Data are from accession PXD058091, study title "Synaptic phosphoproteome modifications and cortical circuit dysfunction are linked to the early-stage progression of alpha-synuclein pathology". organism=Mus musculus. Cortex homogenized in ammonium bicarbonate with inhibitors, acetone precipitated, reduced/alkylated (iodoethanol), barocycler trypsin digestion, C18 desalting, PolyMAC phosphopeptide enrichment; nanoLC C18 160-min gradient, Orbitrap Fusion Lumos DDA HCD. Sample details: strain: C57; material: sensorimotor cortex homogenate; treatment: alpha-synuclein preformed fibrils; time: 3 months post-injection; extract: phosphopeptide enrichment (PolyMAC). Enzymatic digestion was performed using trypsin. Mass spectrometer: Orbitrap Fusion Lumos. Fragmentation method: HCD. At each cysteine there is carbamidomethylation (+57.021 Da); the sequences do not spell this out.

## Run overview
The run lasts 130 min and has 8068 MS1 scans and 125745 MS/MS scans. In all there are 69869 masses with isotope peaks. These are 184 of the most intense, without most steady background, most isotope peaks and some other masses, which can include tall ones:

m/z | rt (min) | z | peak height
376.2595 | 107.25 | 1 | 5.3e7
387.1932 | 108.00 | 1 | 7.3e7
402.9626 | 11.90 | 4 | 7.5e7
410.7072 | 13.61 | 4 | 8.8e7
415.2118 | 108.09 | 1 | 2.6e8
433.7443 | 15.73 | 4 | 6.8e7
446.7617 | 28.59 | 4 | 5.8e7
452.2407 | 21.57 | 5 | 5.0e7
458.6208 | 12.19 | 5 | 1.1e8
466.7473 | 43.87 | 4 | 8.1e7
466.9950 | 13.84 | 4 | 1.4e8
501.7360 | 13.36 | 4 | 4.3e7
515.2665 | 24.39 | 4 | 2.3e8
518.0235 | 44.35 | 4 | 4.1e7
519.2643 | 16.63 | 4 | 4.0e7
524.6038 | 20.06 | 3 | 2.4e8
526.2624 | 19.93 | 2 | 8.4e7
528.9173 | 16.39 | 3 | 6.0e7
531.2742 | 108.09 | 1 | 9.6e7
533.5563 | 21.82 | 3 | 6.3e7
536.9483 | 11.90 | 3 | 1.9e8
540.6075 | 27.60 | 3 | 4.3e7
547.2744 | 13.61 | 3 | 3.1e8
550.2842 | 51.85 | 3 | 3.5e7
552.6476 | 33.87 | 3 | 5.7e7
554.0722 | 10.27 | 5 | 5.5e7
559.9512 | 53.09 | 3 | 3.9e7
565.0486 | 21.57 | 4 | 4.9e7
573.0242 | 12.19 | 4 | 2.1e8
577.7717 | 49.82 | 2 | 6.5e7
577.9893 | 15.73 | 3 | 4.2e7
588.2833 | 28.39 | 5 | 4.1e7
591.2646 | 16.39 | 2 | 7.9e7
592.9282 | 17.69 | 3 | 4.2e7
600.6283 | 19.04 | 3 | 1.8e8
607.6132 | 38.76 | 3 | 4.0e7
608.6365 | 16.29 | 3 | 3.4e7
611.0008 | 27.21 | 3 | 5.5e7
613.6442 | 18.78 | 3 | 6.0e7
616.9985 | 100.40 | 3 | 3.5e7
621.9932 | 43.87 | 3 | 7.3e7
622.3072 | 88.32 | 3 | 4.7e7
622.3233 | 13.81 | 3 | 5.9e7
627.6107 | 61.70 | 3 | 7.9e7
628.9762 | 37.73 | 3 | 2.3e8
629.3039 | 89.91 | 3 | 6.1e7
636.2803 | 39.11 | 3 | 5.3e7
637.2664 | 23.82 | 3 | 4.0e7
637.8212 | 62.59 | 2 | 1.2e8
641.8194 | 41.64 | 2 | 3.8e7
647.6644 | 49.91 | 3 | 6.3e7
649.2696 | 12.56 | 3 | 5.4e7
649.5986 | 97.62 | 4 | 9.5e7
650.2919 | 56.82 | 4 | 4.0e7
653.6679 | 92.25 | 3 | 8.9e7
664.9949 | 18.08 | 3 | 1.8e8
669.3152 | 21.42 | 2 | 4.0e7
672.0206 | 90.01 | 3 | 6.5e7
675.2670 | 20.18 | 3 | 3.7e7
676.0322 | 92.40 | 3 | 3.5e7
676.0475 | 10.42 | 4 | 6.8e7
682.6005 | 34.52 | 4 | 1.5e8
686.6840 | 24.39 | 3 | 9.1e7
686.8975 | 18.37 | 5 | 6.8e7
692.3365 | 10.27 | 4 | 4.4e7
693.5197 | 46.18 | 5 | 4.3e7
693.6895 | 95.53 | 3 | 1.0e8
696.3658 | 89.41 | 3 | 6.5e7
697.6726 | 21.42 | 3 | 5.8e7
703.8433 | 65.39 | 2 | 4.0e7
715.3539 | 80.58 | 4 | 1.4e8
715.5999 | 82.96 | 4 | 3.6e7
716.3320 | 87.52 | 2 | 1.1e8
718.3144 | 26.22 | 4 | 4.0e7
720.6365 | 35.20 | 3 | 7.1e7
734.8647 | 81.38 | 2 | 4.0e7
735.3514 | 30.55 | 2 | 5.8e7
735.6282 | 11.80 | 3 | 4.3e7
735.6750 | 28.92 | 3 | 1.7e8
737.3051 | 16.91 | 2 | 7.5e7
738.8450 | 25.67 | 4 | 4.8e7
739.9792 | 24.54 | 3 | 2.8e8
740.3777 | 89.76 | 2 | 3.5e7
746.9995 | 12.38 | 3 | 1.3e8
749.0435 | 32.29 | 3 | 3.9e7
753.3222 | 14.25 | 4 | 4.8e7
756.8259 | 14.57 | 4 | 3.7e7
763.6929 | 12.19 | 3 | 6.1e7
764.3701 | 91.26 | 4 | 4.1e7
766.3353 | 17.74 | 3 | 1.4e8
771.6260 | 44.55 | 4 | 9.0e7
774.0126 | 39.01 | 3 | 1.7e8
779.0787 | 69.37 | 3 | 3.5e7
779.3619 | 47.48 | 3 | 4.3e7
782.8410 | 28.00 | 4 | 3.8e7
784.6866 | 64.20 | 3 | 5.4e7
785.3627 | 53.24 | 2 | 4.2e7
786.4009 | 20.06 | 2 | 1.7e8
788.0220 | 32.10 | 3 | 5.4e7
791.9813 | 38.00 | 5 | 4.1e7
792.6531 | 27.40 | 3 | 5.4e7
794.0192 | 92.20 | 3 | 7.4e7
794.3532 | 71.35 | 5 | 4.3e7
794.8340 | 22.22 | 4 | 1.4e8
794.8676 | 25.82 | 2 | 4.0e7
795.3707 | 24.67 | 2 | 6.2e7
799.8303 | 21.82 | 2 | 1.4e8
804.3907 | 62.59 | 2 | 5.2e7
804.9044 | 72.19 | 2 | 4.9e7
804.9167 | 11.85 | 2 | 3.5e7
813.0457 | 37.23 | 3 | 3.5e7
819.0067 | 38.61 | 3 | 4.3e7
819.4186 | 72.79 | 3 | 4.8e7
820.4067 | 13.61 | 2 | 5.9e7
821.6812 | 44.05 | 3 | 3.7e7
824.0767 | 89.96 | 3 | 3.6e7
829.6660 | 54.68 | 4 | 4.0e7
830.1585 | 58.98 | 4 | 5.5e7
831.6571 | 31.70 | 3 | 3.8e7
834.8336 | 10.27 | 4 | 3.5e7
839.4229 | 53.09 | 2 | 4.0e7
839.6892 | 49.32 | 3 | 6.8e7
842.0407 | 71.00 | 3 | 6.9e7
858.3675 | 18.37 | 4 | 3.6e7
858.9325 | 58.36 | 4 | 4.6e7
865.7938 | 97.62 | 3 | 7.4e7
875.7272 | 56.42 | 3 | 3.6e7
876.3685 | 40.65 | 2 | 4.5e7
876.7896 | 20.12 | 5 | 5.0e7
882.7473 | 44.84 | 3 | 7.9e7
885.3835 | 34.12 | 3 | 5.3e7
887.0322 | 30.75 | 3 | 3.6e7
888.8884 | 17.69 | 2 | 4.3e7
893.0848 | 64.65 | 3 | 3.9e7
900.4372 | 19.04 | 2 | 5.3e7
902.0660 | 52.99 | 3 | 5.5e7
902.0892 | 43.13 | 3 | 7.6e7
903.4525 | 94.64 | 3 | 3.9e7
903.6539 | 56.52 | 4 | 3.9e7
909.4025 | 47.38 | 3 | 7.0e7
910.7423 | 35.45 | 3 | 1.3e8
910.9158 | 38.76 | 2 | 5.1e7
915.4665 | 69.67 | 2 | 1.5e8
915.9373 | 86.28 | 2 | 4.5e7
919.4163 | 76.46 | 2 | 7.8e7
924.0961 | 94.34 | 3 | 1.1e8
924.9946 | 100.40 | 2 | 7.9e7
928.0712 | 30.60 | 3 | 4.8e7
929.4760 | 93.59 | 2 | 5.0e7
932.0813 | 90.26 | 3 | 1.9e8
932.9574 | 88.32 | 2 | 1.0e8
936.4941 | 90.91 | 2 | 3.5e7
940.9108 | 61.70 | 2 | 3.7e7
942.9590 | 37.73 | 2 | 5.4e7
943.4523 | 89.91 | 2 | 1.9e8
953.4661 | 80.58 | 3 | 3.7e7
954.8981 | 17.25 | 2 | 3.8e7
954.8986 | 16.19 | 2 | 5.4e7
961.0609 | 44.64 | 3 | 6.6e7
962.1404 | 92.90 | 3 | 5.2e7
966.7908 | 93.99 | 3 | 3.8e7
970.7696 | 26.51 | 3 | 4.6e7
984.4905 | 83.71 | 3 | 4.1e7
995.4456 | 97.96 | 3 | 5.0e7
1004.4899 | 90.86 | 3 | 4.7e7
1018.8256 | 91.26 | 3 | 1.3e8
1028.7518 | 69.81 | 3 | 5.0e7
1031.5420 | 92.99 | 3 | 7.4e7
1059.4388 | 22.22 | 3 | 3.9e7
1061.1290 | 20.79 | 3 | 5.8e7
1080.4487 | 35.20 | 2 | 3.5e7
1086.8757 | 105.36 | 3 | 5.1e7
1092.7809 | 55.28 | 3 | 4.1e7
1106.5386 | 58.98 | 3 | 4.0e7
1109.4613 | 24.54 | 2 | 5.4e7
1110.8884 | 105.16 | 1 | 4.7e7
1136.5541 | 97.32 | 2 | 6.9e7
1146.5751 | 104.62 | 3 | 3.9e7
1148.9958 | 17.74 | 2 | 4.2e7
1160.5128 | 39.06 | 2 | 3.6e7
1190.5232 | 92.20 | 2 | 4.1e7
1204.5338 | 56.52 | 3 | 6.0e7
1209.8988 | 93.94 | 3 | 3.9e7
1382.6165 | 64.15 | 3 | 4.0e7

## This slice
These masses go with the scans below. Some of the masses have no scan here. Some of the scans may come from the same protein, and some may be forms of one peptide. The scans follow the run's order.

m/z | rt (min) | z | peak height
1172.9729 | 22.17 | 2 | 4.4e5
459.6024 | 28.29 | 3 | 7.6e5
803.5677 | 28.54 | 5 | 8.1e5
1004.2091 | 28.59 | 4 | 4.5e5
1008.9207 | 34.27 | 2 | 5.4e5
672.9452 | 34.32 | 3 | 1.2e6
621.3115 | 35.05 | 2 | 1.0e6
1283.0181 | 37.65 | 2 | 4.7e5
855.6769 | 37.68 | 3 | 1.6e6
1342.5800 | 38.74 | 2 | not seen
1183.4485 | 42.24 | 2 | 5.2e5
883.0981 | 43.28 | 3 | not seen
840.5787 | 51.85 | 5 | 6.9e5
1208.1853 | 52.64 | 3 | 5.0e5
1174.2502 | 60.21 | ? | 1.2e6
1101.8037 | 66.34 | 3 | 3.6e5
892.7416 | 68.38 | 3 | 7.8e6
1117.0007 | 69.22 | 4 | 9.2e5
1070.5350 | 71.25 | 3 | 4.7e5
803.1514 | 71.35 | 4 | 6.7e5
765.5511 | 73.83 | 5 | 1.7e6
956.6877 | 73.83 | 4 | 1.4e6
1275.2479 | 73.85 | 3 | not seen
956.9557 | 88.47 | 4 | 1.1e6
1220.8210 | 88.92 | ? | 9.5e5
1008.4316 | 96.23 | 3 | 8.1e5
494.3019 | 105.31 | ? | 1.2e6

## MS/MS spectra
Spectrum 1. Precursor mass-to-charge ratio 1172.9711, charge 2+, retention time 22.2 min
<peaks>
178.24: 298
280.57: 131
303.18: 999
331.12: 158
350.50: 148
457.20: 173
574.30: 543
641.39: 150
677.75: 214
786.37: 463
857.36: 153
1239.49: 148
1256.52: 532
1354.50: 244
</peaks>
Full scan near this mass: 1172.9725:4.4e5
Possible identities:
#1 SSSSVSPSSNAPGSCS[+79.9663]PDGVDQR, 0.50
#2 SSSSVSPSSNAPGS[+79.9663]CSPDGVDQR, 0.10
The doubt is over which residue is modified.
From: Tyrosine-protein phosphatase non-receptor type 3 (Ptpn3, A2ALK8), if the peptide is right
Interpreted peaks for the leading candidate: 303.18 y2, 574.30 y5, 1256.52 y12-H3PO4, 786.37 y7, 1354.50 y12, 677.75 y12²⁺, 457.20 internal PSSNA, 331.12 b4-H2O

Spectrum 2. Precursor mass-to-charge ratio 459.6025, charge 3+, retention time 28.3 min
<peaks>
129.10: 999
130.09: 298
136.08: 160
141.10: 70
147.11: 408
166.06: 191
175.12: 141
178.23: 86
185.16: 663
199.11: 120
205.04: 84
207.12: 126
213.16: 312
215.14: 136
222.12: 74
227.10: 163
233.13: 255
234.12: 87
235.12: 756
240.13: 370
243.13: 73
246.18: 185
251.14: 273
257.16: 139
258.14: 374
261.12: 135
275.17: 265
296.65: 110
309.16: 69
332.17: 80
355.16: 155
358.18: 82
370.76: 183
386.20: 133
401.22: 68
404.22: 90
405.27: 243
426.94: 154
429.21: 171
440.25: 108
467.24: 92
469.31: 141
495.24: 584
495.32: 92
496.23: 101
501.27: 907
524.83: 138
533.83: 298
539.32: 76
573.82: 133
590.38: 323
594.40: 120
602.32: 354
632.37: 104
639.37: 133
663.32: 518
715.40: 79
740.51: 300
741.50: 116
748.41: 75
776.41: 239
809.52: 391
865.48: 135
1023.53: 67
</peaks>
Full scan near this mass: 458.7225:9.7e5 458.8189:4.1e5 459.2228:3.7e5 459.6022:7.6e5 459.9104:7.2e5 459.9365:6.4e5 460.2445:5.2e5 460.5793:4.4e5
Possible identities:
#1 VLEKS[+79.9663]PGKLVVK, 0.99
From: Methyl-CpG-binding protein 2 (Mecp2, Q9Z2D6)
Interpreted peaks: 129.10 y1-H2O, 185.16 a2, 147.11 y1, 809.52 y8-H3PO4, 590.38 y11-H3PO4²⁺, 213.16 b2, 740.51 y7, 130.09 y1-NH3, 533.83 y10-H3PO4²⁺, 405.27 y8-H3PO4²⁺, 246.18 y2, 370.76 y7²⁺, 426.94 precursor-H3PO4³⁺, 469.31 y9-H3PO4²⁺, 573.82 y10-H2O²⁺, 639.37 y11²⁺, 594.40 internal PGKLVV, 539.32 b5-H3PO4
Likely co-fragmented peptide: PHPYPALTPEQK, 3+, precursor 459.91. Ions: 235.12 b2, 275.17 y2, 404.22 y3, 495.24 b4, 501.27 y4, 602.32 y5, 663.32 b6, 715.40 y6, 776.41 b7

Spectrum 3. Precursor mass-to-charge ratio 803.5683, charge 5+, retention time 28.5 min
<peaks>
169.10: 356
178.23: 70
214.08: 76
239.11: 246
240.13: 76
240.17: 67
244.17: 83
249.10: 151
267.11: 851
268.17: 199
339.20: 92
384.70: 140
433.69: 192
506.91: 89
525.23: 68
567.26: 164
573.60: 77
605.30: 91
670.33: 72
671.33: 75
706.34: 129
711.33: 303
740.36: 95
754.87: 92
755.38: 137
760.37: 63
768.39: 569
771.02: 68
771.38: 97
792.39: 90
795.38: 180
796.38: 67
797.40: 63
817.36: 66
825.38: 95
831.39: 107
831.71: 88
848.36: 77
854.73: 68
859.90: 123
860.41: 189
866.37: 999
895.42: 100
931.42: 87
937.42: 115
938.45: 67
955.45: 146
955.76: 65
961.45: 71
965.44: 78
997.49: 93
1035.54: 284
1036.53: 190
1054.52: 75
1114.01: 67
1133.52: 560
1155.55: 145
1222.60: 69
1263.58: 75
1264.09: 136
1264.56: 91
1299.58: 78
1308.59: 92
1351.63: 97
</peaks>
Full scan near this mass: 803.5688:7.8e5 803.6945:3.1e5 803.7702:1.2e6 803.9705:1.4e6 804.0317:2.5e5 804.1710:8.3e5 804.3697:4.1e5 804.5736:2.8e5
Possible identities:
#1 HEPLQPSAHHSAEPAEAGKAETSESSGSAPAVPEASAS[+79.9663]PK, 0.70
#2 HEPLQPSAHHSAEPAEAGKAETSESSGSAPAVPEAS[+79.9663]ASPK, 0.20
The doubt is over which residue is modified.
From: Methyl-CpG-binding protein 2 (Mecp2, Q9Z2D6)
Interpreted peaks for the leading candidate: 866.37 y8, 267.11 b2, 768.39 y8-H3PO4, 1133.52 y11, 169.10 internal PA, 711.33 b13²⁺, 1035.54 y11-H3PO4, 239.11 a2, 268.17 internal PAV, 433.69 y8²⁺, 860.41 b25³⁺, 795.38 b15²⁺, 567.26 y11²⁺, 249.10 b2-H2O, 384.70 y8-H3PO4²⁺, 859.90 b16²⁺, 937.42 b28³⁺, 831.39 b24³⁺, 895.42 b17²⁺, 771.38 b7-H2O, 997.49 b9, 339.20 internal PLQ, 605.30 b5, 506.91 b14³⁺, 244.17 y2, 965.44 y9, 848.36 y8-H2O, 573.60 b16³⁺, 240.13 internal APA, 671.33 y7-H3PO4, 817.36 y17-H2O²⁺

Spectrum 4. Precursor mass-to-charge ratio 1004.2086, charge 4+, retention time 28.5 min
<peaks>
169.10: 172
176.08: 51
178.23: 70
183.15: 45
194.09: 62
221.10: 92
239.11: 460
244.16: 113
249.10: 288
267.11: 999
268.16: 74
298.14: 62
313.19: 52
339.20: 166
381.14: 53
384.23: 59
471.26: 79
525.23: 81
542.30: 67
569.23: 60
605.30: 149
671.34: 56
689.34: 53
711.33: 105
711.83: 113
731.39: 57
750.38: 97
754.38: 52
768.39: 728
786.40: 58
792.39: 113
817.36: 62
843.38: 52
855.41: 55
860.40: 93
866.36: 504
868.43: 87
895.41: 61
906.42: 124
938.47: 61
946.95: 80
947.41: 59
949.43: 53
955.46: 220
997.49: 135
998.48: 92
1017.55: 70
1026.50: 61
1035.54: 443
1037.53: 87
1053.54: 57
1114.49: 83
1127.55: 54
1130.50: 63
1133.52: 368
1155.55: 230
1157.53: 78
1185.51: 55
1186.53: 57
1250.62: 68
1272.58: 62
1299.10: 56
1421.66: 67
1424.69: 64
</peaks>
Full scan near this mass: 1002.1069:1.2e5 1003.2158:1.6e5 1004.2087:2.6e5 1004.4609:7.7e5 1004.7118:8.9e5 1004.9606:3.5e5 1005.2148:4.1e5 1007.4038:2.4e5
Possible identities:
#1 HEPLQPSAHHSAEPAEAGKAETSESSGSAPAVPEASAS[+79.9663]PK, 0.90
From: Methyl-CpG-binding protein 2 (Mecp2, Q9Z2D6)
Interpreted peaks: 267.11 b2, 768.39 y8-H3PO4, 866.36 y8, 239.11 a2, 1035.54 y11-H3PO4, 1133.52 y11, 249.10 b2-H2O, 169.10 internal PA, 339.20 internal PLQ, 605.30 b5, 997.49 b9, 711.83 b13²⁺ M+1, 244.16 y2, 711.33 b13²⁺, 860.40 b25³⁺, 471.26 y5-H3PO4, 268.16 internal PAV, 1250.62 y14-H3PO4, 542.30 y6-H3PO4, 1421.66 b13, 1424.69 y16-H3PO4, 298.14 internal AEP, 817.36 y17-H2O²⁺, 895.41 b17²⁺, 569.23 y5, 384.23 y4-H3PO4, 947.41 y9-H2O, 671.34 y7-H3PO4, 313.19 y3-H3PO4

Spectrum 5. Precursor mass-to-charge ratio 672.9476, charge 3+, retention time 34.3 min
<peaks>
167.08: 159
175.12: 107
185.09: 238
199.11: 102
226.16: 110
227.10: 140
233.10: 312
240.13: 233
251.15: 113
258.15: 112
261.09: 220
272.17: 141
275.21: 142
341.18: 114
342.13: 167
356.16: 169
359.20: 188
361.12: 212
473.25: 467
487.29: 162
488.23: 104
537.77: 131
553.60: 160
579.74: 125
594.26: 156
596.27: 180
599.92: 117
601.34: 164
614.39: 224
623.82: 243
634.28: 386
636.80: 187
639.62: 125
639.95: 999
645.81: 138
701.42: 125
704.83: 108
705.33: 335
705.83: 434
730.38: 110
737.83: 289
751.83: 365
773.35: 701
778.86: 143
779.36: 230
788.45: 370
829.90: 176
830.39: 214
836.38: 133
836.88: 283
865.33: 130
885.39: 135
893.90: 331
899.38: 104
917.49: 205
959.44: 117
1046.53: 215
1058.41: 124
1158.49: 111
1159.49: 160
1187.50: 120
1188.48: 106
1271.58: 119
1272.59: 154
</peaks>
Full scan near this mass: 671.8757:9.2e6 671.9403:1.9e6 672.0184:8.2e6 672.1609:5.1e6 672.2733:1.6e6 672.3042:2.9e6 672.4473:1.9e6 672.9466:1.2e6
Possible identities:
#1 EMLAS[+79.9663]DDEEESSPKIEK, 0.99
From: Nexilin (Nexn, Q7TPW1)
Interpreted peaks: 773.35 y14-H3PO4²⁺, 788.45 y7, 233.10 a2, 737.83 y13-H3PO4²⁺, 614.39 y5, 261.09 b2, 1046.53 y9, 917.49 y8, 636.80 y11-H2O²⁺, 829.90 y15-H3PO4²⁺, 356.16 b3-H2O, 1272.59 y11-H2O, 645.81 y11²⁺, 701.42 y6, 258.15 y2-H2O

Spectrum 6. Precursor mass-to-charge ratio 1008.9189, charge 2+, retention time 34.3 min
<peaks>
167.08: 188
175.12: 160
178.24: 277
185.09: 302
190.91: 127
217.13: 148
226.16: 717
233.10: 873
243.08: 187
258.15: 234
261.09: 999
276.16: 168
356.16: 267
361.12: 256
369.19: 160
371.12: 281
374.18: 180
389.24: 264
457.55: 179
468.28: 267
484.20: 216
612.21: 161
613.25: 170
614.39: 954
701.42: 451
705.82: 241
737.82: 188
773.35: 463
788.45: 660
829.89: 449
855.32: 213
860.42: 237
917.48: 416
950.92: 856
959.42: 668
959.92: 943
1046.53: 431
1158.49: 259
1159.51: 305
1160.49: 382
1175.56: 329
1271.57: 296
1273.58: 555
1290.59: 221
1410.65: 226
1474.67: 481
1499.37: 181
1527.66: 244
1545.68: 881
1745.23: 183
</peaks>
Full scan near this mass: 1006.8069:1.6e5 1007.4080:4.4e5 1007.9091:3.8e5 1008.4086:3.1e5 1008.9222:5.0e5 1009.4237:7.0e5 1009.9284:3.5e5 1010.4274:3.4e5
The same neutral mass as scan 5, in a different charge state and at about the same time. Recurring here: scan 5's b2, y5, y6, y7, y8 and y9.
Possible identities:
#1 EMLAS[+79.9663]DDEEESSPKIEK, 0.99
From: Nexilin (Nexn, Q7TPW1)
Interpreted peaks: 261.09 b2, 614.39 y5, 959.92 precursor-H3PO4²⁺, 1545.68 y14-H3PO4, 233.10 a2, 226.16 internal PK, 788.45 y7, 1273.58 y11-NH3, 1474.67 y13-H3PO4, 773.35 y14-H3PO4²⁺, 701.42 y6, 829.89 y15-H3PO4²⁺, 1046.53 y9, 917.48 y8, 1175.56 y10, 185.09 internal SP, 356.16 b3-H2O, 468.28 internal PKIE, 389.24 y3, 258.15 y2-H2O, 1290.59 y11, 167.08 internal SP-H2O, 737.82 y13-H3PO4²⁺, 243.08 b2-H2O, 374.18 b3, 276.16 y2, 612.21 b5

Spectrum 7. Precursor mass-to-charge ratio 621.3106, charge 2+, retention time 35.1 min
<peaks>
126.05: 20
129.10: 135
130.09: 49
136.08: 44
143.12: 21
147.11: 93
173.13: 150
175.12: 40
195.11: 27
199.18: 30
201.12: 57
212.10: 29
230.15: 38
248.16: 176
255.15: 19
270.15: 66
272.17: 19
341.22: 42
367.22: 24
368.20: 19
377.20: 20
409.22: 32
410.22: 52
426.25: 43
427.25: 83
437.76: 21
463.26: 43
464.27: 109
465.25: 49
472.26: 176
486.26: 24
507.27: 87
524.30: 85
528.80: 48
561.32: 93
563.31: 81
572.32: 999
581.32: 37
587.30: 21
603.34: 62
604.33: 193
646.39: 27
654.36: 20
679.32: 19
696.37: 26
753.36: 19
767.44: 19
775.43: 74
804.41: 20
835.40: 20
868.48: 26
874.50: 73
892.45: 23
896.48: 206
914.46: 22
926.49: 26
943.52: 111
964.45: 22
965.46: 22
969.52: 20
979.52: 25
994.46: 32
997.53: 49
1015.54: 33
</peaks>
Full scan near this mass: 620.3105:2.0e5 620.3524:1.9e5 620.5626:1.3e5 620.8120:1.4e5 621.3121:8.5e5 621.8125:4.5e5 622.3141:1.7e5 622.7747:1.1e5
Possible identities:
#1 SLS[+79.9663]VERLETK, 0.99
From: Tyrosine-protein phosphatase non-receptor type 3 (Ptpn3, A2ALK8)
Interpreted peaks: 572.32 precursor-H3PO4²⁺, 896.48 b8-H3PO4, 248.16 y2, 472.26 y8-H3PO4²⁺, 173.13 a2, 129.10 y1-H2O, 943.52 y8-H3PO4, 147.11 y1, 775.43 y6, 874.50 y7, 270.15 b3-H3PO4, 201.12 b2, 130.09 y1-NH3, 997.53 b9-H3PO4, 528.80 y9-H3PO4²⁺, 230.15 y2-H2O, 994.46 b8, 646.39 y5, 437.76 y7²⁺, 654.36 b6-H3PO4, 377.20 y3, 767.44 b7-H3PO4

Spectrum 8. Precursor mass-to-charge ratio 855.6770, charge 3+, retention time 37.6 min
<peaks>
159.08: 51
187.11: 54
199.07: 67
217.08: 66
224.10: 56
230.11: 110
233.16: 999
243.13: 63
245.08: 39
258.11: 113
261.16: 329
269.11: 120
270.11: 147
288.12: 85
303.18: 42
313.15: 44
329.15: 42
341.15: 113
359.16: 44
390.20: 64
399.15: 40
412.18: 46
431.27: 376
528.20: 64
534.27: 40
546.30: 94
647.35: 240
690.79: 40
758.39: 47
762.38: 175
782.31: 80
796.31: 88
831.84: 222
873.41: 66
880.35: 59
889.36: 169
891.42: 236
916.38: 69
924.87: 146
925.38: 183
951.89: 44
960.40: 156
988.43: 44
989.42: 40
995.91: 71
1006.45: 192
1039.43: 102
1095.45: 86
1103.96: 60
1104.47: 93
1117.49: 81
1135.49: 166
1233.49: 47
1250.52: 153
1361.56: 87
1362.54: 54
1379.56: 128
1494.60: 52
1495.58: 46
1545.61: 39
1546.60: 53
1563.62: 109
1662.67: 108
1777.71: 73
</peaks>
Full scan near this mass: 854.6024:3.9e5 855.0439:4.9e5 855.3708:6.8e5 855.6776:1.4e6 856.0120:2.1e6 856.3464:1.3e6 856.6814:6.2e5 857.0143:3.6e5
Possible identities:
#1 FLESAAADVS[+79.9663]DEDEDEDTDGRAK, 0.99
From: Striatin (Strn, O55106)
Interpreted peaks: 233.16 a2, 431.27 y4, 261.16 b2, 647.35 y6, 891.42 y8, 831.84 y15-H3PO4²⁺, 1006.45 y9, 925.38 y17-H3PO4²⁺ M+1, 762.38 y7, 889.36 y16-H3PO4²⁺, 1135.49 y10, 960.40 y18-H3PO4²⁺, 1250.52 y11, 270.11 internal ESA-H2O, 924.87 y17-H3PO4²⁺, 1379.56 y12, 258.11 internal AAD, 230.11 internal SAA, 1563.62 y14-H3PO4, 1662.67 y15-H3PO4, 1039.43 y20-H3PO4²⁺, 546.30 y5, 1104.47 y21-H3PO4²⁺ M+1, 1361.56 y12-H2O, 288.12 internal ESA, 1117.49 y10-H2O, 782.31 y14-H3PO4²⁺, 1777.71 y16-H3PO4, 995.91 y19-H3PO4²⁺, 199.07 internal ES-H2O, 873.41 y8-H2O, 217.08 internal ES, 390.20 b3, 243.13 internal LE, 1103.96 y21-H3PO4²⁺, 1362.54 y12-NH3, 1494.60 y13, 159.08 internal SA, 1233.49 y11-NH3, 359.16 internal ESAA, 988.43 y9-H2O, 329.15 internal AAAD, 989.42 y9-NH3, 245.08 internal DE

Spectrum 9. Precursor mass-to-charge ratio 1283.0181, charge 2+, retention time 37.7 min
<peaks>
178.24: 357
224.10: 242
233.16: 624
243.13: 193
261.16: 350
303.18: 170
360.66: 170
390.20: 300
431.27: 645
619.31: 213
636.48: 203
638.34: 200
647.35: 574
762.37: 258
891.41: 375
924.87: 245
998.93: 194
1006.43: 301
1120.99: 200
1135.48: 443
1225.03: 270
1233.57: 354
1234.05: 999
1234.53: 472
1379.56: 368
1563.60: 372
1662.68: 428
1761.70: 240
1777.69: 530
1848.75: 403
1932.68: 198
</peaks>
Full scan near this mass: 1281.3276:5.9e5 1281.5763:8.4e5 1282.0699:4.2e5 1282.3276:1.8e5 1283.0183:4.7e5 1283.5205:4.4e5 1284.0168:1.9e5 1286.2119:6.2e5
Same neutral mass as scan 8, at another charge and at about the same time. The peaks in common include that scan's b3, y4, y6, y7, y8, y9, y10 and y12.
Possible identities:
#1 FLESAAADVS[+79.9663]DEDEDEDTDGRAK, 0.99
From: Striatin (Strn, O55106)
Interpreted peaks: 1234.05 precursor-H3PO4²⁺, 431.27 y4, 233.16 a2, 647.35 y6, 1777.69 y16-H3PO4, 1135.48 y10, 1662.68 y15-H3PO4, 1848.75 y17-H3PO4, 891.41 y8, 1563.60 y14-H3PO4, 1379.56 y12, 261.16 b2, 1006.43 y9, 390.20 b3, 762.37 y7, 924.87 y17-H3PO4²⁺, 619.31 b6, 243.13 internal LE

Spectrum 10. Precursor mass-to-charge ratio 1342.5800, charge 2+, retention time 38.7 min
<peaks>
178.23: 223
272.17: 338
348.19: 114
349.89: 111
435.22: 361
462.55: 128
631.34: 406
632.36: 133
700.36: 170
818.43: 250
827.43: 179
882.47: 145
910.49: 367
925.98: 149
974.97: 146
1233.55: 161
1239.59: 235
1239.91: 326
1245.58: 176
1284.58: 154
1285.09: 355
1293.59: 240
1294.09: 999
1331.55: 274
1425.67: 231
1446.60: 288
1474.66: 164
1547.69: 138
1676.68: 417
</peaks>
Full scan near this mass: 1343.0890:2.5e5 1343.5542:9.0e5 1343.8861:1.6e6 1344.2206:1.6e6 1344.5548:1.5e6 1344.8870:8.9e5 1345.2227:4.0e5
Possible identities:
#1 TEEDRENTQIDDTEPLS[+79.9663]PVSNSK, 0.90
From: TP53-binding protein 1 (Tp53bp1, P70399)
Interpreted peaks: 1676.68 b14, 631.34 y6, 910.49 y9-H3PO4, 435.22 y4, 1446.60 b12, 1331.55 b11, 1293.59 precursor-H3PO4²⁺, 700.36 y7-H3PO4, 348.19 y3

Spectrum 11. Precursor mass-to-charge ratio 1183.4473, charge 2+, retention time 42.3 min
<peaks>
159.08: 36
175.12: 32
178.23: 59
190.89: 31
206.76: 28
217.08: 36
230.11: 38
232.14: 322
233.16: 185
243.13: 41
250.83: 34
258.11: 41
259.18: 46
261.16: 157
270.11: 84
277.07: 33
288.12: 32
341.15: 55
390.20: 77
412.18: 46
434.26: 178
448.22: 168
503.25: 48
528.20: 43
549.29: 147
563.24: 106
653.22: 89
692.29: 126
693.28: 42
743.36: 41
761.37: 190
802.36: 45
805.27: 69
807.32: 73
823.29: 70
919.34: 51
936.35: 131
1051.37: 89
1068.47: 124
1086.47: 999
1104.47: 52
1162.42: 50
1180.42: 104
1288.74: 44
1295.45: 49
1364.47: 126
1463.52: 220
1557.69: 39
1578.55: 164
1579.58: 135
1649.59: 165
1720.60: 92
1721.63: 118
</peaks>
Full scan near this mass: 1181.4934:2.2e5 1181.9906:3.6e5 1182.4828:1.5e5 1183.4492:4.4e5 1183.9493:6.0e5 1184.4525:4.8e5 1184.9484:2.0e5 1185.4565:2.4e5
Compared with scan 8, the neutral mass is about 199.13 Da lighter. Recurring here: scan 8's b2 and b3. Shifted by that mass: scan 8's y4 to 232.14 (y2 here), y6 to 448.22 (y4 here), y7 to 563.24 (y5 here), y8 to 692.29 (y6 here), y9 to 807.32 (y7 here).
Possible identities:
#1 FLESAAADVS[+79.9663]DEDEDEDTDGR, 0.99
From: Striatin (Strn, O55106)
Interpreted peaks: 232.14 y2, 1463.52 y13-H3PO4, 233.16 a2, 448.22 y4, 1649.59 y15-H3PO4, 1578.55 y14-H3PO4, 261.16 b2, 936.35 y8, 692.29 y6, 1364.47 y12-H3PO4, 563.24 y5, 1180.42 y10, 1051.37 y9, 390.20 b3, 807.32 y7, 919.34 y8-NH3, 1162.42 y10-H2O, 1295.45 y11, 258.11 internal AAD, 243.13 internal LE, 230.11 internal SAA, 159.08 internal SA, 217.08 internal ES, 175.12 y1

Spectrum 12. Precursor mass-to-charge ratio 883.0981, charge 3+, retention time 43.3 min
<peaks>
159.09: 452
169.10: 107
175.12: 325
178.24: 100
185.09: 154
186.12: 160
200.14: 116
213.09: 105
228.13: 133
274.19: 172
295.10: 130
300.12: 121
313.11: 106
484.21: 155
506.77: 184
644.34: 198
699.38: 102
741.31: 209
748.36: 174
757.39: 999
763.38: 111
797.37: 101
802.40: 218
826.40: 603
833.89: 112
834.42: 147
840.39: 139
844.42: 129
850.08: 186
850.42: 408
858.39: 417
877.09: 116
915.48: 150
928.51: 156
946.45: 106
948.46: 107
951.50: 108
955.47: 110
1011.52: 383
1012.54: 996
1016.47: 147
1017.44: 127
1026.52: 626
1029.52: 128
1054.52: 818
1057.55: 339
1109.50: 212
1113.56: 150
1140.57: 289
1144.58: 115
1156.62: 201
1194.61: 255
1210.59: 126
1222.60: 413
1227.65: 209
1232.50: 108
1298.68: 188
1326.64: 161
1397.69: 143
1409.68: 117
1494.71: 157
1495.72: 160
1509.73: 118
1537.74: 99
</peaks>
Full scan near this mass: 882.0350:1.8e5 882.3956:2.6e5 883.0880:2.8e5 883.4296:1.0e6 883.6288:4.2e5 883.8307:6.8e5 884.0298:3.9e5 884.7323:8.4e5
Possible identities:
#1 S[+79.9663]EDRPSSPQVSVAAVETKEQVPAR, 0.55
#2 SEDRPSS[+79.9663]PQVSVAAVETKEQVPAR, 0.20
#3 SEDRPS[+79.9663]SPQVSVAAVETKEQVPAR, 0.10
The doubt is over which residue is modified.
From: TP53-binding protein 1 (Tp53bp1, P70399)
Interpreted peaks for the leading candidate: 1054.52 b20-H3PO4²⁺, 850.42 precursor-H3PO4³⁺, 1057.55 y9, 175.12 y1, 1227.65 y11, 741.31 b7-H3PO4, 1156.62 y10, 1298.68 y12, 928.51 y8, 877.09 precursor-H2O³⁺, 1232.50 b11-H2O, 699.38 y6

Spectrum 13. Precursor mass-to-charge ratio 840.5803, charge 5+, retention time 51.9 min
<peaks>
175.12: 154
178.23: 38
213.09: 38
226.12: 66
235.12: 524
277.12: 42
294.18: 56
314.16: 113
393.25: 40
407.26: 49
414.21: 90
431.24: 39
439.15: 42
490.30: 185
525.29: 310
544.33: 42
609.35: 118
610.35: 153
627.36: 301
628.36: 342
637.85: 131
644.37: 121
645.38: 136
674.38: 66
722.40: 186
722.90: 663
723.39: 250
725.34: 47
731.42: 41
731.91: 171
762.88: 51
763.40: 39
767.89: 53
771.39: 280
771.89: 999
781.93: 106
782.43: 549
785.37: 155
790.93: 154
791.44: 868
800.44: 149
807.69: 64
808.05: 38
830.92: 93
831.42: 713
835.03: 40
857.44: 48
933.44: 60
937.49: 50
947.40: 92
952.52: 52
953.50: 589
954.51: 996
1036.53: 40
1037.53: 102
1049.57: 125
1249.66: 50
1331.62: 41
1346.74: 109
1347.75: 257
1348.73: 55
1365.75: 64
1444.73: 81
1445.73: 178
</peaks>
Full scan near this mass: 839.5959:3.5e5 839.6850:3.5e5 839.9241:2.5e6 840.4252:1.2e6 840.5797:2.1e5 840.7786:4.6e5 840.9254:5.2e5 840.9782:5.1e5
Possible identities:
#1 GSGEKPASAPVDDTESLHS[+79.9663]QGEEEFEMPQPPHGHVLHR, 0.20
#2 GSGEKPASAPVDDTES[+79.9663]LHSQGEEEFEMPQPPHGHVLHR, 0.20
#3 GSGEKPASAPVDDT[+79.9663]ESLHSQGEEEFEMPQPPHGHVLHR, 0.10
#4 GSGEKPAS[+79.9663]APVDDTESLHSQGEEEFEMPQPPHGHVLHR, 0.05
The doubt is over which residue is modified.
From: TP53-binding protein 1 (Tp53bp1, P70399), if the peptide is right
Interpreted peaks for the leading candidate: 525.29 y9²⁺, 785.37 b9, 175.12 y1, 637.85 y11²⁺, 1049.57 y9, 314.16 b7²⁺, 807.69 y20³⁺, 767.89 y13²⁺, 952.52 y8

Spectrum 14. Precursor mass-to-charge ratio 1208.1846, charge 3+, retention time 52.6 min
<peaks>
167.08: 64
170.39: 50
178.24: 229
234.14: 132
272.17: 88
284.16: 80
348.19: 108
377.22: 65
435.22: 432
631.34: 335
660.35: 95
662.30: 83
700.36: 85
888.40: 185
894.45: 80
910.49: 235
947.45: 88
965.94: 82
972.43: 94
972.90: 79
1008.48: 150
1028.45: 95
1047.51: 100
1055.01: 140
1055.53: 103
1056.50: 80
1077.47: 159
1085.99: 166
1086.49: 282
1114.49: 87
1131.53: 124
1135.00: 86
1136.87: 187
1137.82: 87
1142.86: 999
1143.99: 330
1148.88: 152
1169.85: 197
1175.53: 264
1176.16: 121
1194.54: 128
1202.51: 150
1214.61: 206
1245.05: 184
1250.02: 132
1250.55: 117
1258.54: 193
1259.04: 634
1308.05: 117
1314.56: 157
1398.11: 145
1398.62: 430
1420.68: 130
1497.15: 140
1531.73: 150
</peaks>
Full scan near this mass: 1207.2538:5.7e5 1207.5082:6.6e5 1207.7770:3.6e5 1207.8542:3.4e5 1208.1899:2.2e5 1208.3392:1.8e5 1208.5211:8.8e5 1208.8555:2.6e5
Possible identities:
#1 MES[+79.9663]LGSPRTEEDREN[+0.9840]TQIDDTEPLS[+79.9663]PVSNSK, 0.30
#2 MESLGS[+79.9663]PRTEEDRENTQIDDTEPLS[+79.9663]PVSNSK via the M+1 peak, 0.30
#3 MES[+79.9663]LGSPRTEEDRENTQ[+0.9840]IDDTEPLS[+79.9663]PVSNSK, 0.10
#4 MES[+79.9663]LGSPRTEEDRENTQIDDTEPLS[+79.9663]PVSNSK via the M+1 peak, 0.10
From: TP53-binding protein 1 (Tp53bp1, P70399)
Interpreted peaks for the leading candidate: 1259.04 b22-H3PO4²⁺, 435.22 y4, 631.34 y6, 1143.99 b20-H3PO4²⁺, 1086.49 b19-H3PO4²⁺, 1175.53 precursor-H3PO4³⁺, 910.49 y9-H3PO4, 1314.56 b12-H3PO4, 1008.48 y9, 234.14 y2, 348.19 y3, 972.43 b17-H3PO4²⁺, 700.36 y7-H3PO4, 284.16 internal PVS

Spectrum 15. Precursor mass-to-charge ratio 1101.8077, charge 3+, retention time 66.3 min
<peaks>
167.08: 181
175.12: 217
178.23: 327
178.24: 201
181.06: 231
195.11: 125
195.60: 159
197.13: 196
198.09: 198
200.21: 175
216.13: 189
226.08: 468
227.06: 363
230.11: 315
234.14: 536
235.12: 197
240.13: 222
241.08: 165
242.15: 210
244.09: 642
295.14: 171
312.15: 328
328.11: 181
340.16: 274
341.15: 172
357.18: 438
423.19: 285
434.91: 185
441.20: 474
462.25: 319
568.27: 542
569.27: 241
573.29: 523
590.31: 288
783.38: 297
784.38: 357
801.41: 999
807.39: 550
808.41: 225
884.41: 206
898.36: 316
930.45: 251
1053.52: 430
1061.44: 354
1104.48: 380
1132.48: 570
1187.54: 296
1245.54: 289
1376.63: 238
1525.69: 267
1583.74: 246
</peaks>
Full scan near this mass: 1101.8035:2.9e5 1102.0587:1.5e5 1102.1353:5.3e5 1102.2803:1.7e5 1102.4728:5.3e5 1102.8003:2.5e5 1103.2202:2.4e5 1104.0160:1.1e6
Possible identities:
#1 QDITQLEES[+79.9663]IRADT[+79.9663]PSGDEQEPNGALDSK, 0.40
#2 QDITQLEESIRADT[+79.9663]PS[+79.9663]GDEQEPNGALDSK, 0.30
#3 QDITQLEES[+79.9663]IRADTPS[+79.9663]GDEQEPNGALDSK, 0.20
The doubt is over which residue is modified.
From: SRSF protein kinase 1 (Srpk1, O70551)
Interpreted peaks for the leading candidate: 801.41 y8, 244.09 b2, 568.27 b5-H2O, 234.14 y2, 573.29 y6-NH3, 441.20 b4-NH3, 226.08 b2-H2O, 357.18 b3, 227.06 b2-NH3, 784.38 y8-NH3, 462.25 y4, 230.11 internal TQ, 590.31 y6, 1525.69 y15-H2O, 930.45 y9, 242.15 internal QL, 216.13 y2-H2O

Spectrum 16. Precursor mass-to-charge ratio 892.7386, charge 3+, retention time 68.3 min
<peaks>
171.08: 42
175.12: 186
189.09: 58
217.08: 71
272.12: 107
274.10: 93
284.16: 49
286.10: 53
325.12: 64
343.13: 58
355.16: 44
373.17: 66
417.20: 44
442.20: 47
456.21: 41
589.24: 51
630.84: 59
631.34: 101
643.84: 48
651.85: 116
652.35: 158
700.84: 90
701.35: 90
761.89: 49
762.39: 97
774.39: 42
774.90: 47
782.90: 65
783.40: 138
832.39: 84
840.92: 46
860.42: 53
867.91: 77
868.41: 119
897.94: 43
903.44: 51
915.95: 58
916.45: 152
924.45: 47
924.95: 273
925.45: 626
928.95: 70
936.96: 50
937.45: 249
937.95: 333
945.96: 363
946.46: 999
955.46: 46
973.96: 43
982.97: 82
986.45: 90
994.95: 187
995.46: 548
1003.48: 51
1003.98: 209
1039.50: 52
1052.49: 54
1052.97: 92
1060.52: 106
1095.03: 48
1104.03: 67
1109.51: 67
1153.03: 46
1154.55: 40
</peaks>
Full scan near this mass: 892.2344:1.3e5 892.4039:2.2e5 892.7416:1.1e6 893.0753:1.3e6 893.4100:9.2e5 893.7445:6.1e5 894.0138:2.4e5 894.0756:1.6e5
Possible identities:
#1 VGDTSLDPNDFDFTVTGRGS[+79.9663]PSRR, 0.45
#2 VGDTSLDPNDFDFTVTGRGSPS[+79.9663]RR, 0.30
#3 VGDTSLDPNDFDFTVT[+79.9663]GRGSPSRR, 0.10
#4 VGDTSLDPNDFDFT[+79.9663]VTGRGSPSRR, 0.10
The doubt is over which residue is modified.
From: Methyl-CpG-binding protein 2 (Mecp2, Q9Z2D6)
Interpreted peaks for the leading candidate: 945.96 y17-H3PO4²⁺, 994.95 y17²⁺, 175.12 y1, 652.35 y12-H3PO4²⁺ M+1, 651.85 y12-H3PO4²⁺, 272.12 b3, 986.45 y17-NH3²⁺, 701.35 y12²⁺ M+1, 700.84 y12²⁺, 373.17 b4, 782.90 y14-H3PO4²⁺, 1003.48 y18-H3PO4²⁺, 442.20 b5-H2O, 355.16 b4-H2O

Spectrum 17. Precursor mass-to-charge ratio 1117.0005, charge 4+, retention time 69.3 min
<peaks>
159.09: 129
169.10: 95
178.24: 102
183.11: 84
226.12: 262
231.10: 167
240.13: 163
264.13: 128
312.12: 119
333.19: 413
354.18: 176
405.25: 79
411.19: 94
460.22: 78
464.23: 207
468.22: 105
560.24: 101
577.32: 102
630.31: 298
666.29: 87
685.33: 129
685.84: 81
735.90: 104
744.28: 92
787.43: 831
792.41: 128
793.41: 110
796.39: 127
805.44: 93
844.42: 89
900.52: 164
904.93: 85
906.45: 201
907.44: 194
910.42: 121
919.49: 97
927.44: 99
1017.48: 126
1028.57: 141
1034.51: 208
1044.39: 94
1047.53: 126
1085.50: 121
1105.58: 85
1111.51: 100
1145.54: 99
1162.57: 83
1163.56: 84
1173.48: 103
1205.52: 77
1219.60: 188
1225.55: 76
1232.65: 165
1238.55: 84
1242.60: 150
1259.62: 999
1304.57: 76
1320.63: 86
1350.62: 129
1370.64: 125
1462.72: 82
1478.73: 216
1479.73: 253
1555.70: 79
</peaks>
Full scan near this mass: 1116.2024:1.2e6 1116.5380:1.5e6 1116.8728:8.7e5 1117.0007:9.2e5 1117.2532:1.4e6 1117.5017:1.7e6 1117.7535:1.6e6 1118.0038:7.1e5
Possible identities:
#1 LKYGTELNQGDMKPPSYDS[+79.9663]DEGNETEVQPQQNSQLMWK, 0.45
#2 LKYGTELNQGDMKPPS[+79.9663]YDSDEGNETEVQPQQNSQLMWK, 0.40
#3 LKYGTELNQGDMKPPSYDSDEGNET[+79.9663]EVQPQQNSQLMWK, 0.05
The doubt is over which residue is modified.
From: Striatin (Strn, O55106)
Interpreted peaks for the leading candidate: 1259.62 y10, 787.43 b7-H2O, 333.19 y2, 630.31 y10²⁺, 226.12 internal QP, 1479.73 b13 M+1, 1478.73 b13, 1034.51 y8, 464.23 y3, 906.45 y7, 1219.60 b11, 354.18 internal QPQ, 231.10 internal TE, 1242.60 y10-NH3, 685.33 y11-H2O²⁺, 1350.62 b12, 159.09 imm W, 792.41 y6, 1047.53 b9, 1017.48 y8-NH3, 1370.64 y11-NH3, 468.22 internal PQQN, 577.32 y4, 560.24 internal PPSYD, 1111.51 b20-H3PO4²⁺, 1145.54 y9-NH3, 919.49 b8, 805.44 b7, 1162.57 y9, 405.25 b3, 460.22 internal SQLM, 1205.52 y20-H2O²⁺, 1304.57 y22-H3PO4²⁺

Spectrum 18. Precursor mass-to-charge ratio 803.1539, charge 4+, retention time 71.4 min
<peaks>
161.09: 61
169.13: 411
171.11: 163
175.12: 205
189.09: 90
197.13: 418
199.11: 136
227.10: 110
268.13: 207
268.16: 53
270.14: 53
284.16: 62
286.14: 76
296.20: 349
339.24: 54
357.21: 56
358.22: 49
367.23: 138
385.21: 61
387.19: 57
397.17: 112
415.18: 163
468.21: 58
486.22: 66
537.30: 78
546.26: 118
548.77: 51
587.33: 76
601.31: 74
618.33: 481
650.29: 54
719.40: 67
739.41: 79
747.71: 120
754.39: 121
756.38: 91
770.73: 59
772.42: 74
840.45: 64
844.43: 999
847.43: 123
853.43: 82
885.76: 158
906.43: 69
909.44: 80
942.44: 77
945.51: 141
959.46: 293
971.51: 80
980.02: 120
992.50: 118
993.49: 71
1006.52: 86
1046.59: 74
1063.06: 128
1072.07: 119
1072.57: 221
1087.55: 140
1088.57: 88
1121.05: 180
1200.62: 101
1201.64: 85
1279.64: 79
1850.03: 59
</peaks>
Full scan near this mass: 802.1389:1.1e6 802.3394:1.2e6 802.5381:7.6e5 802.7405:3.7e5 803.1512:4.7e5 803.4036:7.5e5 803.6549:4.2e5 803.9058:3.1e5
Possible identities:
#1 TSPVVAPTSEPSS[+79.9663]PLHTQLLKDPEPAFQR, 0.95
From: SLIT-ROBO Rho GTPase-activating protein 2 (Srgap2, Q91Z67)
Interpreted peaks: 844.43 y7, 618.33 y5, 197.13 internal PV, 169.13 internal PV-CO, 296.20 internal PVV, 959.46 y8, 1072.57 y19-H3PO4²⁺ M+1, 268.13 b3-H2O, 175.12 y1, 1121.05 y19²⁺, 415.18 internal PTSE, 171.11 internal VA, 885.76 y23³⁺, 945.51 y16²⁺, 1087.55 y9, 367.23 internal PVVA, 199.11 internal PT, 980.02 y17-H3PO4²⁺, 747.71 y19³⁺, 1072.07 y19-H3PO4²⁺, 227.10 internal EP, 189.09 b2, 909.44 y24³⁺, 537.30 b6-H2O, 286.14 b3, 601.31 y5-NH3, 840.45 b9, 284.16 internal SPV, 385.21 b4, 161.09 a2, 357.21 a4, 270.14 internal APT

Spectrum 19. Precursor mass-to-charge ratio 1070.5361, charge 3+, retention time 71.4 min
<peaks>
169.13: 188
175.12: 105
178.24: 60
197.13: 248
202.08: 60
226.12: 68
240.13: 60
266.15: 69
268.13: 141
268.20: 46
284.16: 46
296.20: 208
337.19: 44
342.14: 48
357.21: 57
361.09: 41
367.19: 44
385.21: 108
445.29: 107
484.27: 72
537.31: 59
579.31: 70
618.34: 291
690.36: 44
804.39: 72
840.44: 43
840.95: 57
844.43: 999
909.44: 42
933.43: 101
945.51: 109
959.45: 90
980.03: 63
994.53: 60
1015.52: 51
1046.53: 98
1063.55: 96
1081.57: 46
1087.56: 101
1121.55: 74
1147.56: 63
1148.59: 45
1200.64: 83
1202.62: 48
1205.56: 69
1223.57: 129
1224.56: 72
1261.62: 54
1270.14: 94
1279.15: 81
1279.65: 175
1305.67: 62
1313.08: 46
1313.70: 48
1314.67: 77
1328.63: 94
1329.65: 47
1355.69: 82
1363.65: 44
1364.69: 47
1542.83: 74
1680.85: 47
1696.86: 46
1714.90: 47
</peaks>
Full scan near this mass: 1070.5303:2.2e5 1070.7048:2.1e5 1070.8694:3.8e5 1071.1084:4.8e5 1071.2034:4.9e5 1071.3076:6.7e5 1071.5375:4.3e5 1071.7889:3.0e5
The same neutral mass as scan 18, in a different charge state and at about the same time. Shared peaks include that scan's b4, b9, y1, y5, y7, y8, y9 and y16²⁺.
Possible identities:
#1 TSPVVAPTSEPSS[+79.9663]PLHTQLLKDPEPAFQR, 0.75
#2 TSPVVAPTS[+79.9663]EPSSPLHTQLLKDPEPAFQR, 0.15
#3 TSPVVAPT[+79.9663]SEPSSPLHTQLLKDPEPAFQR, 0.05
The doubt is over which residue is modified.
From: SLIT-ROBO Rho GTPase-activating protein 2 (Srgap2, Q91Z67)
Interpreted peaks for the leading candidate: 844.43 y7, 618.34 y5, 197.13 internal PV, 296.20 internal PVV, 169.13 internal PV-CO, 1279.65 y23-H3PO4²⁺ M+1, 268.13 b3-H2O, 945.51 y16²⁺, 385.21 b4, 175.12 y1, 1087.56 y9, 959.45 y8, 1200.64 y10, 1279.15 y23-H3PO4²⁺, 1314.67 y24-H3PO4²⁺, 1542.83 y13, 484.27 b5, 266.15 internal SPV-H2O, 980.03 y17-H3PO4²⁺, 537.31 b6-H2O, 357.21 a4, 1313.70 y11, 284.16 internal SPV, 1363.65 y24²⁺, 367.19 b4-H2O, 840.44 b9

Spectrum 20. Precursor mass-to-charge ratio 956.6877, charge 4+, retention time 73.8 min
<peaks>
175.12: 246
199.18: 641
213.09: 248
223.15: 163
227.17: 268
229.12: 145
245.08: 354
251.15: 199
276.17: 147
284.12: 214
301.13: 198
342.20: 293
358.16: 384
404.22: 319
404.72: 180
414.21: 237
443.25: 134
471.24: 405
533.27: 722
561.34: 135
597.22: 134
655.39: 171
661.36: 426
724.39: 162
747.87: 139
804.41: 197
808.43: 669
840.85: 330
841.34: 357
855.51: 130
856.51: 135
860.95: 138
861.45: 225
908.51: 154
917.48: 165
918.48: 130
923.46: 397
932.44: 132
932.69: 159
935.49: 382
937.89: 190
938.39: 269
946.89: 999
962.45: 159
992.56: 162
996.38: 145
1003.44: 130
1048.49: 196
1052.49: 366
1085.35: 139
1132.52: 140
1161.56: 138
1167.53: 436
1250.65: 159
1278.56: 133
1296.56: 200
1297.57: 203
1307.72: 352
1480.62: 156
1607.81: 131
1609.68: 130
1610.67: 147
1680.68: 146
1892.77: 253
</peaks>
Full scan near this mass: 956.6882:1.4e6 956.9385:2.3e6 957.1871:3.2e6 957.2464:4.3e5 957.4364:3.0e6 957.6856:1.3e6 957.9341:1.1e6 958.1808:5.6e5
Possible identities:
#1 ILDEIEEHSIKIYHLPDAES[+79.9663]DEDEDFKEQTR, 0.99
From: Septin-2 (Septin2, P42208)
Interpreted peaks: 946.89 y16-H3PO4²⁺, 533.27 y4, 808.43 y6, 199.18 a2, 1167.53 y9, 661.36 y5, 471.24 b4, 923.46 y7, 358.16 internal LDE, 1052.49 y8, 245.08 internal DE, 840.85 y14-H3PO4²⁺, 404.22 y3, 342.20 b3, 227.17 b2, 1892.77 y16-H3PO4, 213.09 internal PD, 175.12 y1, 414.21 internal IYH, 861.45 b14²⁺ M+1, 284.12 internal PDA, 1297.57 y10 M+1, 1296.56 y10, 251.15 internal HL, 301.13 internal YH, 1048.49 b9-H2O, 404.72 y6²⁺, 917.48 b15²⁺, 223.15 internal HL-CO, 1480.62 y12-H3PO4, 276.17 y2, 1680.68 y14-H3PO4, 229.12 internal LD, 860.95 b14²⁺, 443.25 a4, 1278.56 y10-H2O, 1003.44 y17-H3PO4²⁺

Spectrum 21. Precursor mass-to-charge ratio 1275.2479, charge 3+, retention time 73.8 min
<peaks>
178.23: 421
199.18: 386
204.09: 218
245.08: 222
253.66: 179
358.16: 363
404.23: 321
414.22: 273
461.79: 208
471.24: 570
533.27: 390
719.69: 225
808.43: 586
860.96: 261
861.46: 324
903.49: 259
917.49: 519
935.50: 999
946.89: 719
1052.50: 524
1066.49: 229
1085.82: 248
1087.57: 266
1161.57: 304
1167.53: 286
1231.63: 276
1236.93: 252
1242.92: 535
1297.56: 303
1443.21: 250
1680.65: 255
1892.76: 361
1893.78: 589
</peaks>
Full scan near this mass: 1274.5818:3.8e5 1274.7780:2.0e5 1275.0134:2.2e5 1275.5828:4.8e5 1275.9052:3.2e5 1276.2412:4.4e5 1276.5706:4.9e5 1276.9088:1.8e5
Same neutral mass as scan 20, in a different charge state and at about the same time. Recurring here: scan 20's b4, b14²⁺, b15²⁺, y3, y4, y6, y8 and y9.
Possible identities:
#1 ILDEIEEHSIKIYHLPDAES[+79.9663]DEDEDFKEQTR, 0.90
From: Septin-2 (Septin2, P42208)
Interpreted peaks: 946.89 y16-H3PO4²⁺, 808.43 y6, 471.24 b4, 1052.50 y8, 917.49 b15²⁺, 533.27 y4, 199.18 a2, 358.16 internal LDE, 1892.76 y16-H3PO4, 861.46 b14²⁺ M+1, 404.23 y3, 1161.57 b10-H2O, 1167.53 y9, 414.22 internal IYH, 860.96 b14²⁺, 1066.49 b9, 245.08 internal DE

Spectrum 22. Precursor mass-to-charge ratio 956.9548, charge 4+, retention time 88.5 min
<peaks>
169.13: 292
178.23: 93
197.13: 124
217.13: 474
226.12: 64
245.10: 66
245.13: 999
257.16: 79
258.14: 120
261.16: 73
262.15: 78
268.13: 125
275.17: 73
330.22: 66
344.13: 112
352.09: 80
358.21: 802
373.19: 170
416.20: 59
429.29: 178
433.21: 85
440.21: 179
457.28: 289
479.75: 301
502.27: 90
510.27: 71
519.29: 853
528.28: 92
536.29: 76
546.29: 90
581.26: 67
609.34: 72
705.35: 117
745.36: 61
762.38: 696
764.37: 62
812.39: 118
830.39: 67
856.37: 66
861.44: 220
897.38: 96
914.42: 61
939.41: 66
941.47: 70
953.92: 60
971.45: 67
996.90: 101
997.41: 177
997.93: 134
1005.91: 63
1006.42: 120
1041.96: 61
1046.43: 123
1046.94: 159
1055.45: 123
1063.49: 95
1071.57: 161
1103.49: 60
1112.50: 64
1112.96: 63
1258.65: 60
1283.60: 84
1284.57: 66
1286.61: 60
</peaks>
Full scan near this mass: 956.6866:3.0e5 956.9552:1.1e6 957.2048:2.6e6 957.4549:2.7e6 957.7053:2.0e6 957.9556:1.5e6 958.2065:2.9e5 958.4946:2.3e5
Possible identities:
#1 STPFIVPSS[+79.9663]PTEQGGRKDEPMDMSVIPVGGEPFQK, 0.55
#2 STPFIVPS[+79.9663]SPTEQGGRKDEPMDMSVIPVGGEPFQK, 0.20
#3 STPFIVPSSPT[+79.9663]EQGGRKDEPMDMSVIPVGGEPFQK, 0.05
The doubt is over which residue is modified.
From: TP53-binding protein 1 (Tp53bp1, P70399)
Interpreted peaks for the leading candidate: 519.29 y4, 358.21 internal PFI, 762.38 y7, 479.75 y9²⁺, 457.28 internal PFIV, 861.44 y8, 440.21 internal PVGGE, 373.19 internal PFQ, 1071.57 y10, 268.13 b3-H2O, 258.14 a3, 705.35 y6, 344.13 internal PMD, 528.28 b5-H2O, 546.29 b5, 502.27 y4-NH3, 433.21 b4, 352.09 internal PSS[+79.9663], 257.16 y2-H2O, 536.29 y10²⁺, 275.17 y2, 941.47 y9-NH3, 1284.57 b23²⁺, 745.36 y7-NH3

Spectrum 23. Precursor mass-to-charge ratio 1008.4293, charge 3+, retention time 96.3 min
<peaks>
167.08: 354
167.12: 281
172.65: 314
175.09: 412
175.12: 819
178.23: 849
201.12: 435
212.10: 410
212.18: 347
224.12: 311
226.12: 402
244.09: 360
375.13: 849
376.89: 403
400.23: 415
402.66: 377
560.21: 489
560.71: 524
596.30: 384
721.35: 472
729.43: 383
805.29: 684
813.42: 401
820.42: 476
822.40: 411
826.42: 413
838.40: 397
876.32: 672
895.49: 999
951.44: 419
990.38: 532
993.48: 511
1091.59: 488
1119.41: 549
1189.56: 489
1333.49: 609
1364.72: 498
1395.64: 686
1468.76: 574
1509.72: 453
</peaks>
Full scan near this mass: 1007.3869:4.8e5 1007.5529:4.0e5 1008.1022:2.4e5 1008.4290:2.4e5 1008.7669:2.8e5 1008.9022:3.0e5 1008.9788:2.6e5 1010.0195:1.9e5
Possible identities:
#1 HS[+79.9663]SADNLANEMTYITETEDVFYTYK via the M+1 peak, 0.50
#2 HSS[+79.9663]ADNLANEMTYITETEDVFYTYK via the M+1 peak, 0.35
The doubt is over which residue is modified.
From: Tyrosine-protein phosphatase non-receptor type 3 (Ptpn3, A2ALK8)
Interpreted peaks for the leading candidate: 375.13 internal NEM, 1395.64 y11, 805.29 b7, 876.32 b8, 1333.49 b12-H2O, 1119.41 b10, 990.38 b9, 560.71 b10²⁺ M+1, 560.21 b10²⁺, 820.42 y6, 721.35 y5

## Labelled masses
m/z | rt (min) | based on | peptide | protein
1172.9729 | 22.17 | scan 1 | SSSSVSPSSNAPGSCS[+79.9663]PDGVDQR (only a guess) | Ptpn3, if the peptide is right
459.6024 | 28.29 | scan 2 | VLEKS[+79.9663]PGKLVVK | Mecp2
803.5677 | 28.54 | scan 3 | HEPLQPSAHHSAEPAEAGKAETSESSGSAPAVPEASAS[+79.9663]PK (site uncertain) | Mecp2
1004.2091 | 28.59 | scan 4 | HEPLQPSAHHSAEPAEAGKAETSESSGSAPAVPEASAS[+79.9663]PK | Mecp2
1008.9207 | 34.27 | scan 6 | EMLAS[+79.9663]DDEEESSPKIEK | Nexn
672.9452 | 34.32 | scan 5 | EMLAS[+79.9663]DDEEESSPKIEK | Nexn
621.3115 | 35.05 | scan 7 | SLS[+79.9663]VERLETK | Ptpn3
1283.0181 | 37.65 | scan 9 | FLESAAADVS[+79.9663]DEDEDEDTDGRAK | Strn
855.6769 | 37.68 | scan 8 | FLESAAADVS[+79.9663]DEDEDEDTDGRAK | Strn
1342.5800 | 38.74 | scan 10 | TEEDRENTQIDDTEPLS[+79.9663]PVSNSK | Tp53bp1
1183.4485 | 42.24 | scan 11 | FLESAAADVS[+79.9663]DEDEDEDTDGR | Strn
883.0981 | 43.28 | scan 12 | S[+79.9663]EDRPSSPQVSVAAVETKEQVPAR (site uncertain) | Tp53bp1
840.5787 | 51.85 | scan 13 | GSGEKPASAPVDDTESLHS[+79.9663]QGEEEFEMPQPPHGHVLHR (only a guess) | Tp53bp1, if the peptide is right
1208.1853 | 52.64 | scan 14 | MES[+79.9663]LGSPRTEEDREN[+0.9840]TQIDDTEPLS[+79.9663]PVSNSK (modification uncertain) | Tp53bp1
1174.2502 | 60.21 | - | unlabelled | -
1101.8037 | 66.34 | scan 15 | QDITQLEES[+79.9663]IRADT[+79.9663]PSGDEQEPNGALDSK (site uncertain) | Srpk1
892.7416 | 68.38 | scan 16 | VGDTSLDPNDFDFTVTGRGS[+79.9663]PSRR (site uncertain) | Mecp2
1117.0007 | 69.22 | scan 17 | LKYGTELNQGDMKPPSYDS[+79.9663]DEGNETEVQPQQNSQLMWK (site uncertain) | Strn
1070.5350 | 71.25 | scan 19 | TSPVVAPTSEPSS[+79.9663]PLHTQLLKDPEPAFQR (site uncertain) | Srgap2
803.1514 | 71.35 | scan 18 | TSPVVAPTSEPSS[+79.9663]PLHTQLLKDPEPAFQR | Srgap2
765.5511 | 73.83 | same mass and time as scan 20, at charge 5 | ILDEIEEHSIKIYHLPDAES[+79.9663]DEDEDFKEQTR | Septin2
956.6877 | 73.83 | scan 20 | ILDEIEEHSIKIYHLPDAES[+79.9663]DEDEDFKEQTR | Septin2
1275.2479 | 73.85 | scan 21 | ILDEIEEHSIKIYHLPDAES[+79.9663]DEDEDFKEQTR | Septin2
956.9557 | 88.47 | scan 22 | STPFIVPSS[+79.9663]PTEQGGRKDEPMDMSVIPVGGEPFQK (site uncertain) | Tp53bp1
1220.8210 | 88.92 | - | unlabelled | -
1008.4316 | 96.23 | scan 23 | HS[+79.9663]SADNLANEMTYITETEDVFYTYK via the M+1 peak (site uncertain) | Ptpn3
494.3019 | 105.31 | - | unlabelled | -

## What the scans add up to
- Scans 2, 3, 4 and 16: 3 peptides of Methyl-CpG-binding protein 2 (Mecp2, Q9Z2D6). These scans cover residues 43-82, 145-168 and 212-223 of its 484 residues.
- Scans 7 and 23: 2 peptides of Tyrosine-protein phosphatase non-receptor type 3 (Ptpn3, A2ALK8). These scans cover residues 357-366 and 393-417 of its 913 residues. Scan 1 may belong here too.
- Scans 8, 9, 11 and 17: 3 peptides of Striatin (Strn, O55106). These scans cover residues 119-156 and 236-258 of its 780 residues.
- Scans 10, 12, 14 and 22: 4 peptides of TP53-binding protein 1 (Tp53bp1, P70399). These scans cover residues 262-285, 374-408 and 528-558 of its 1969 residues. Scan 13 may belong here too.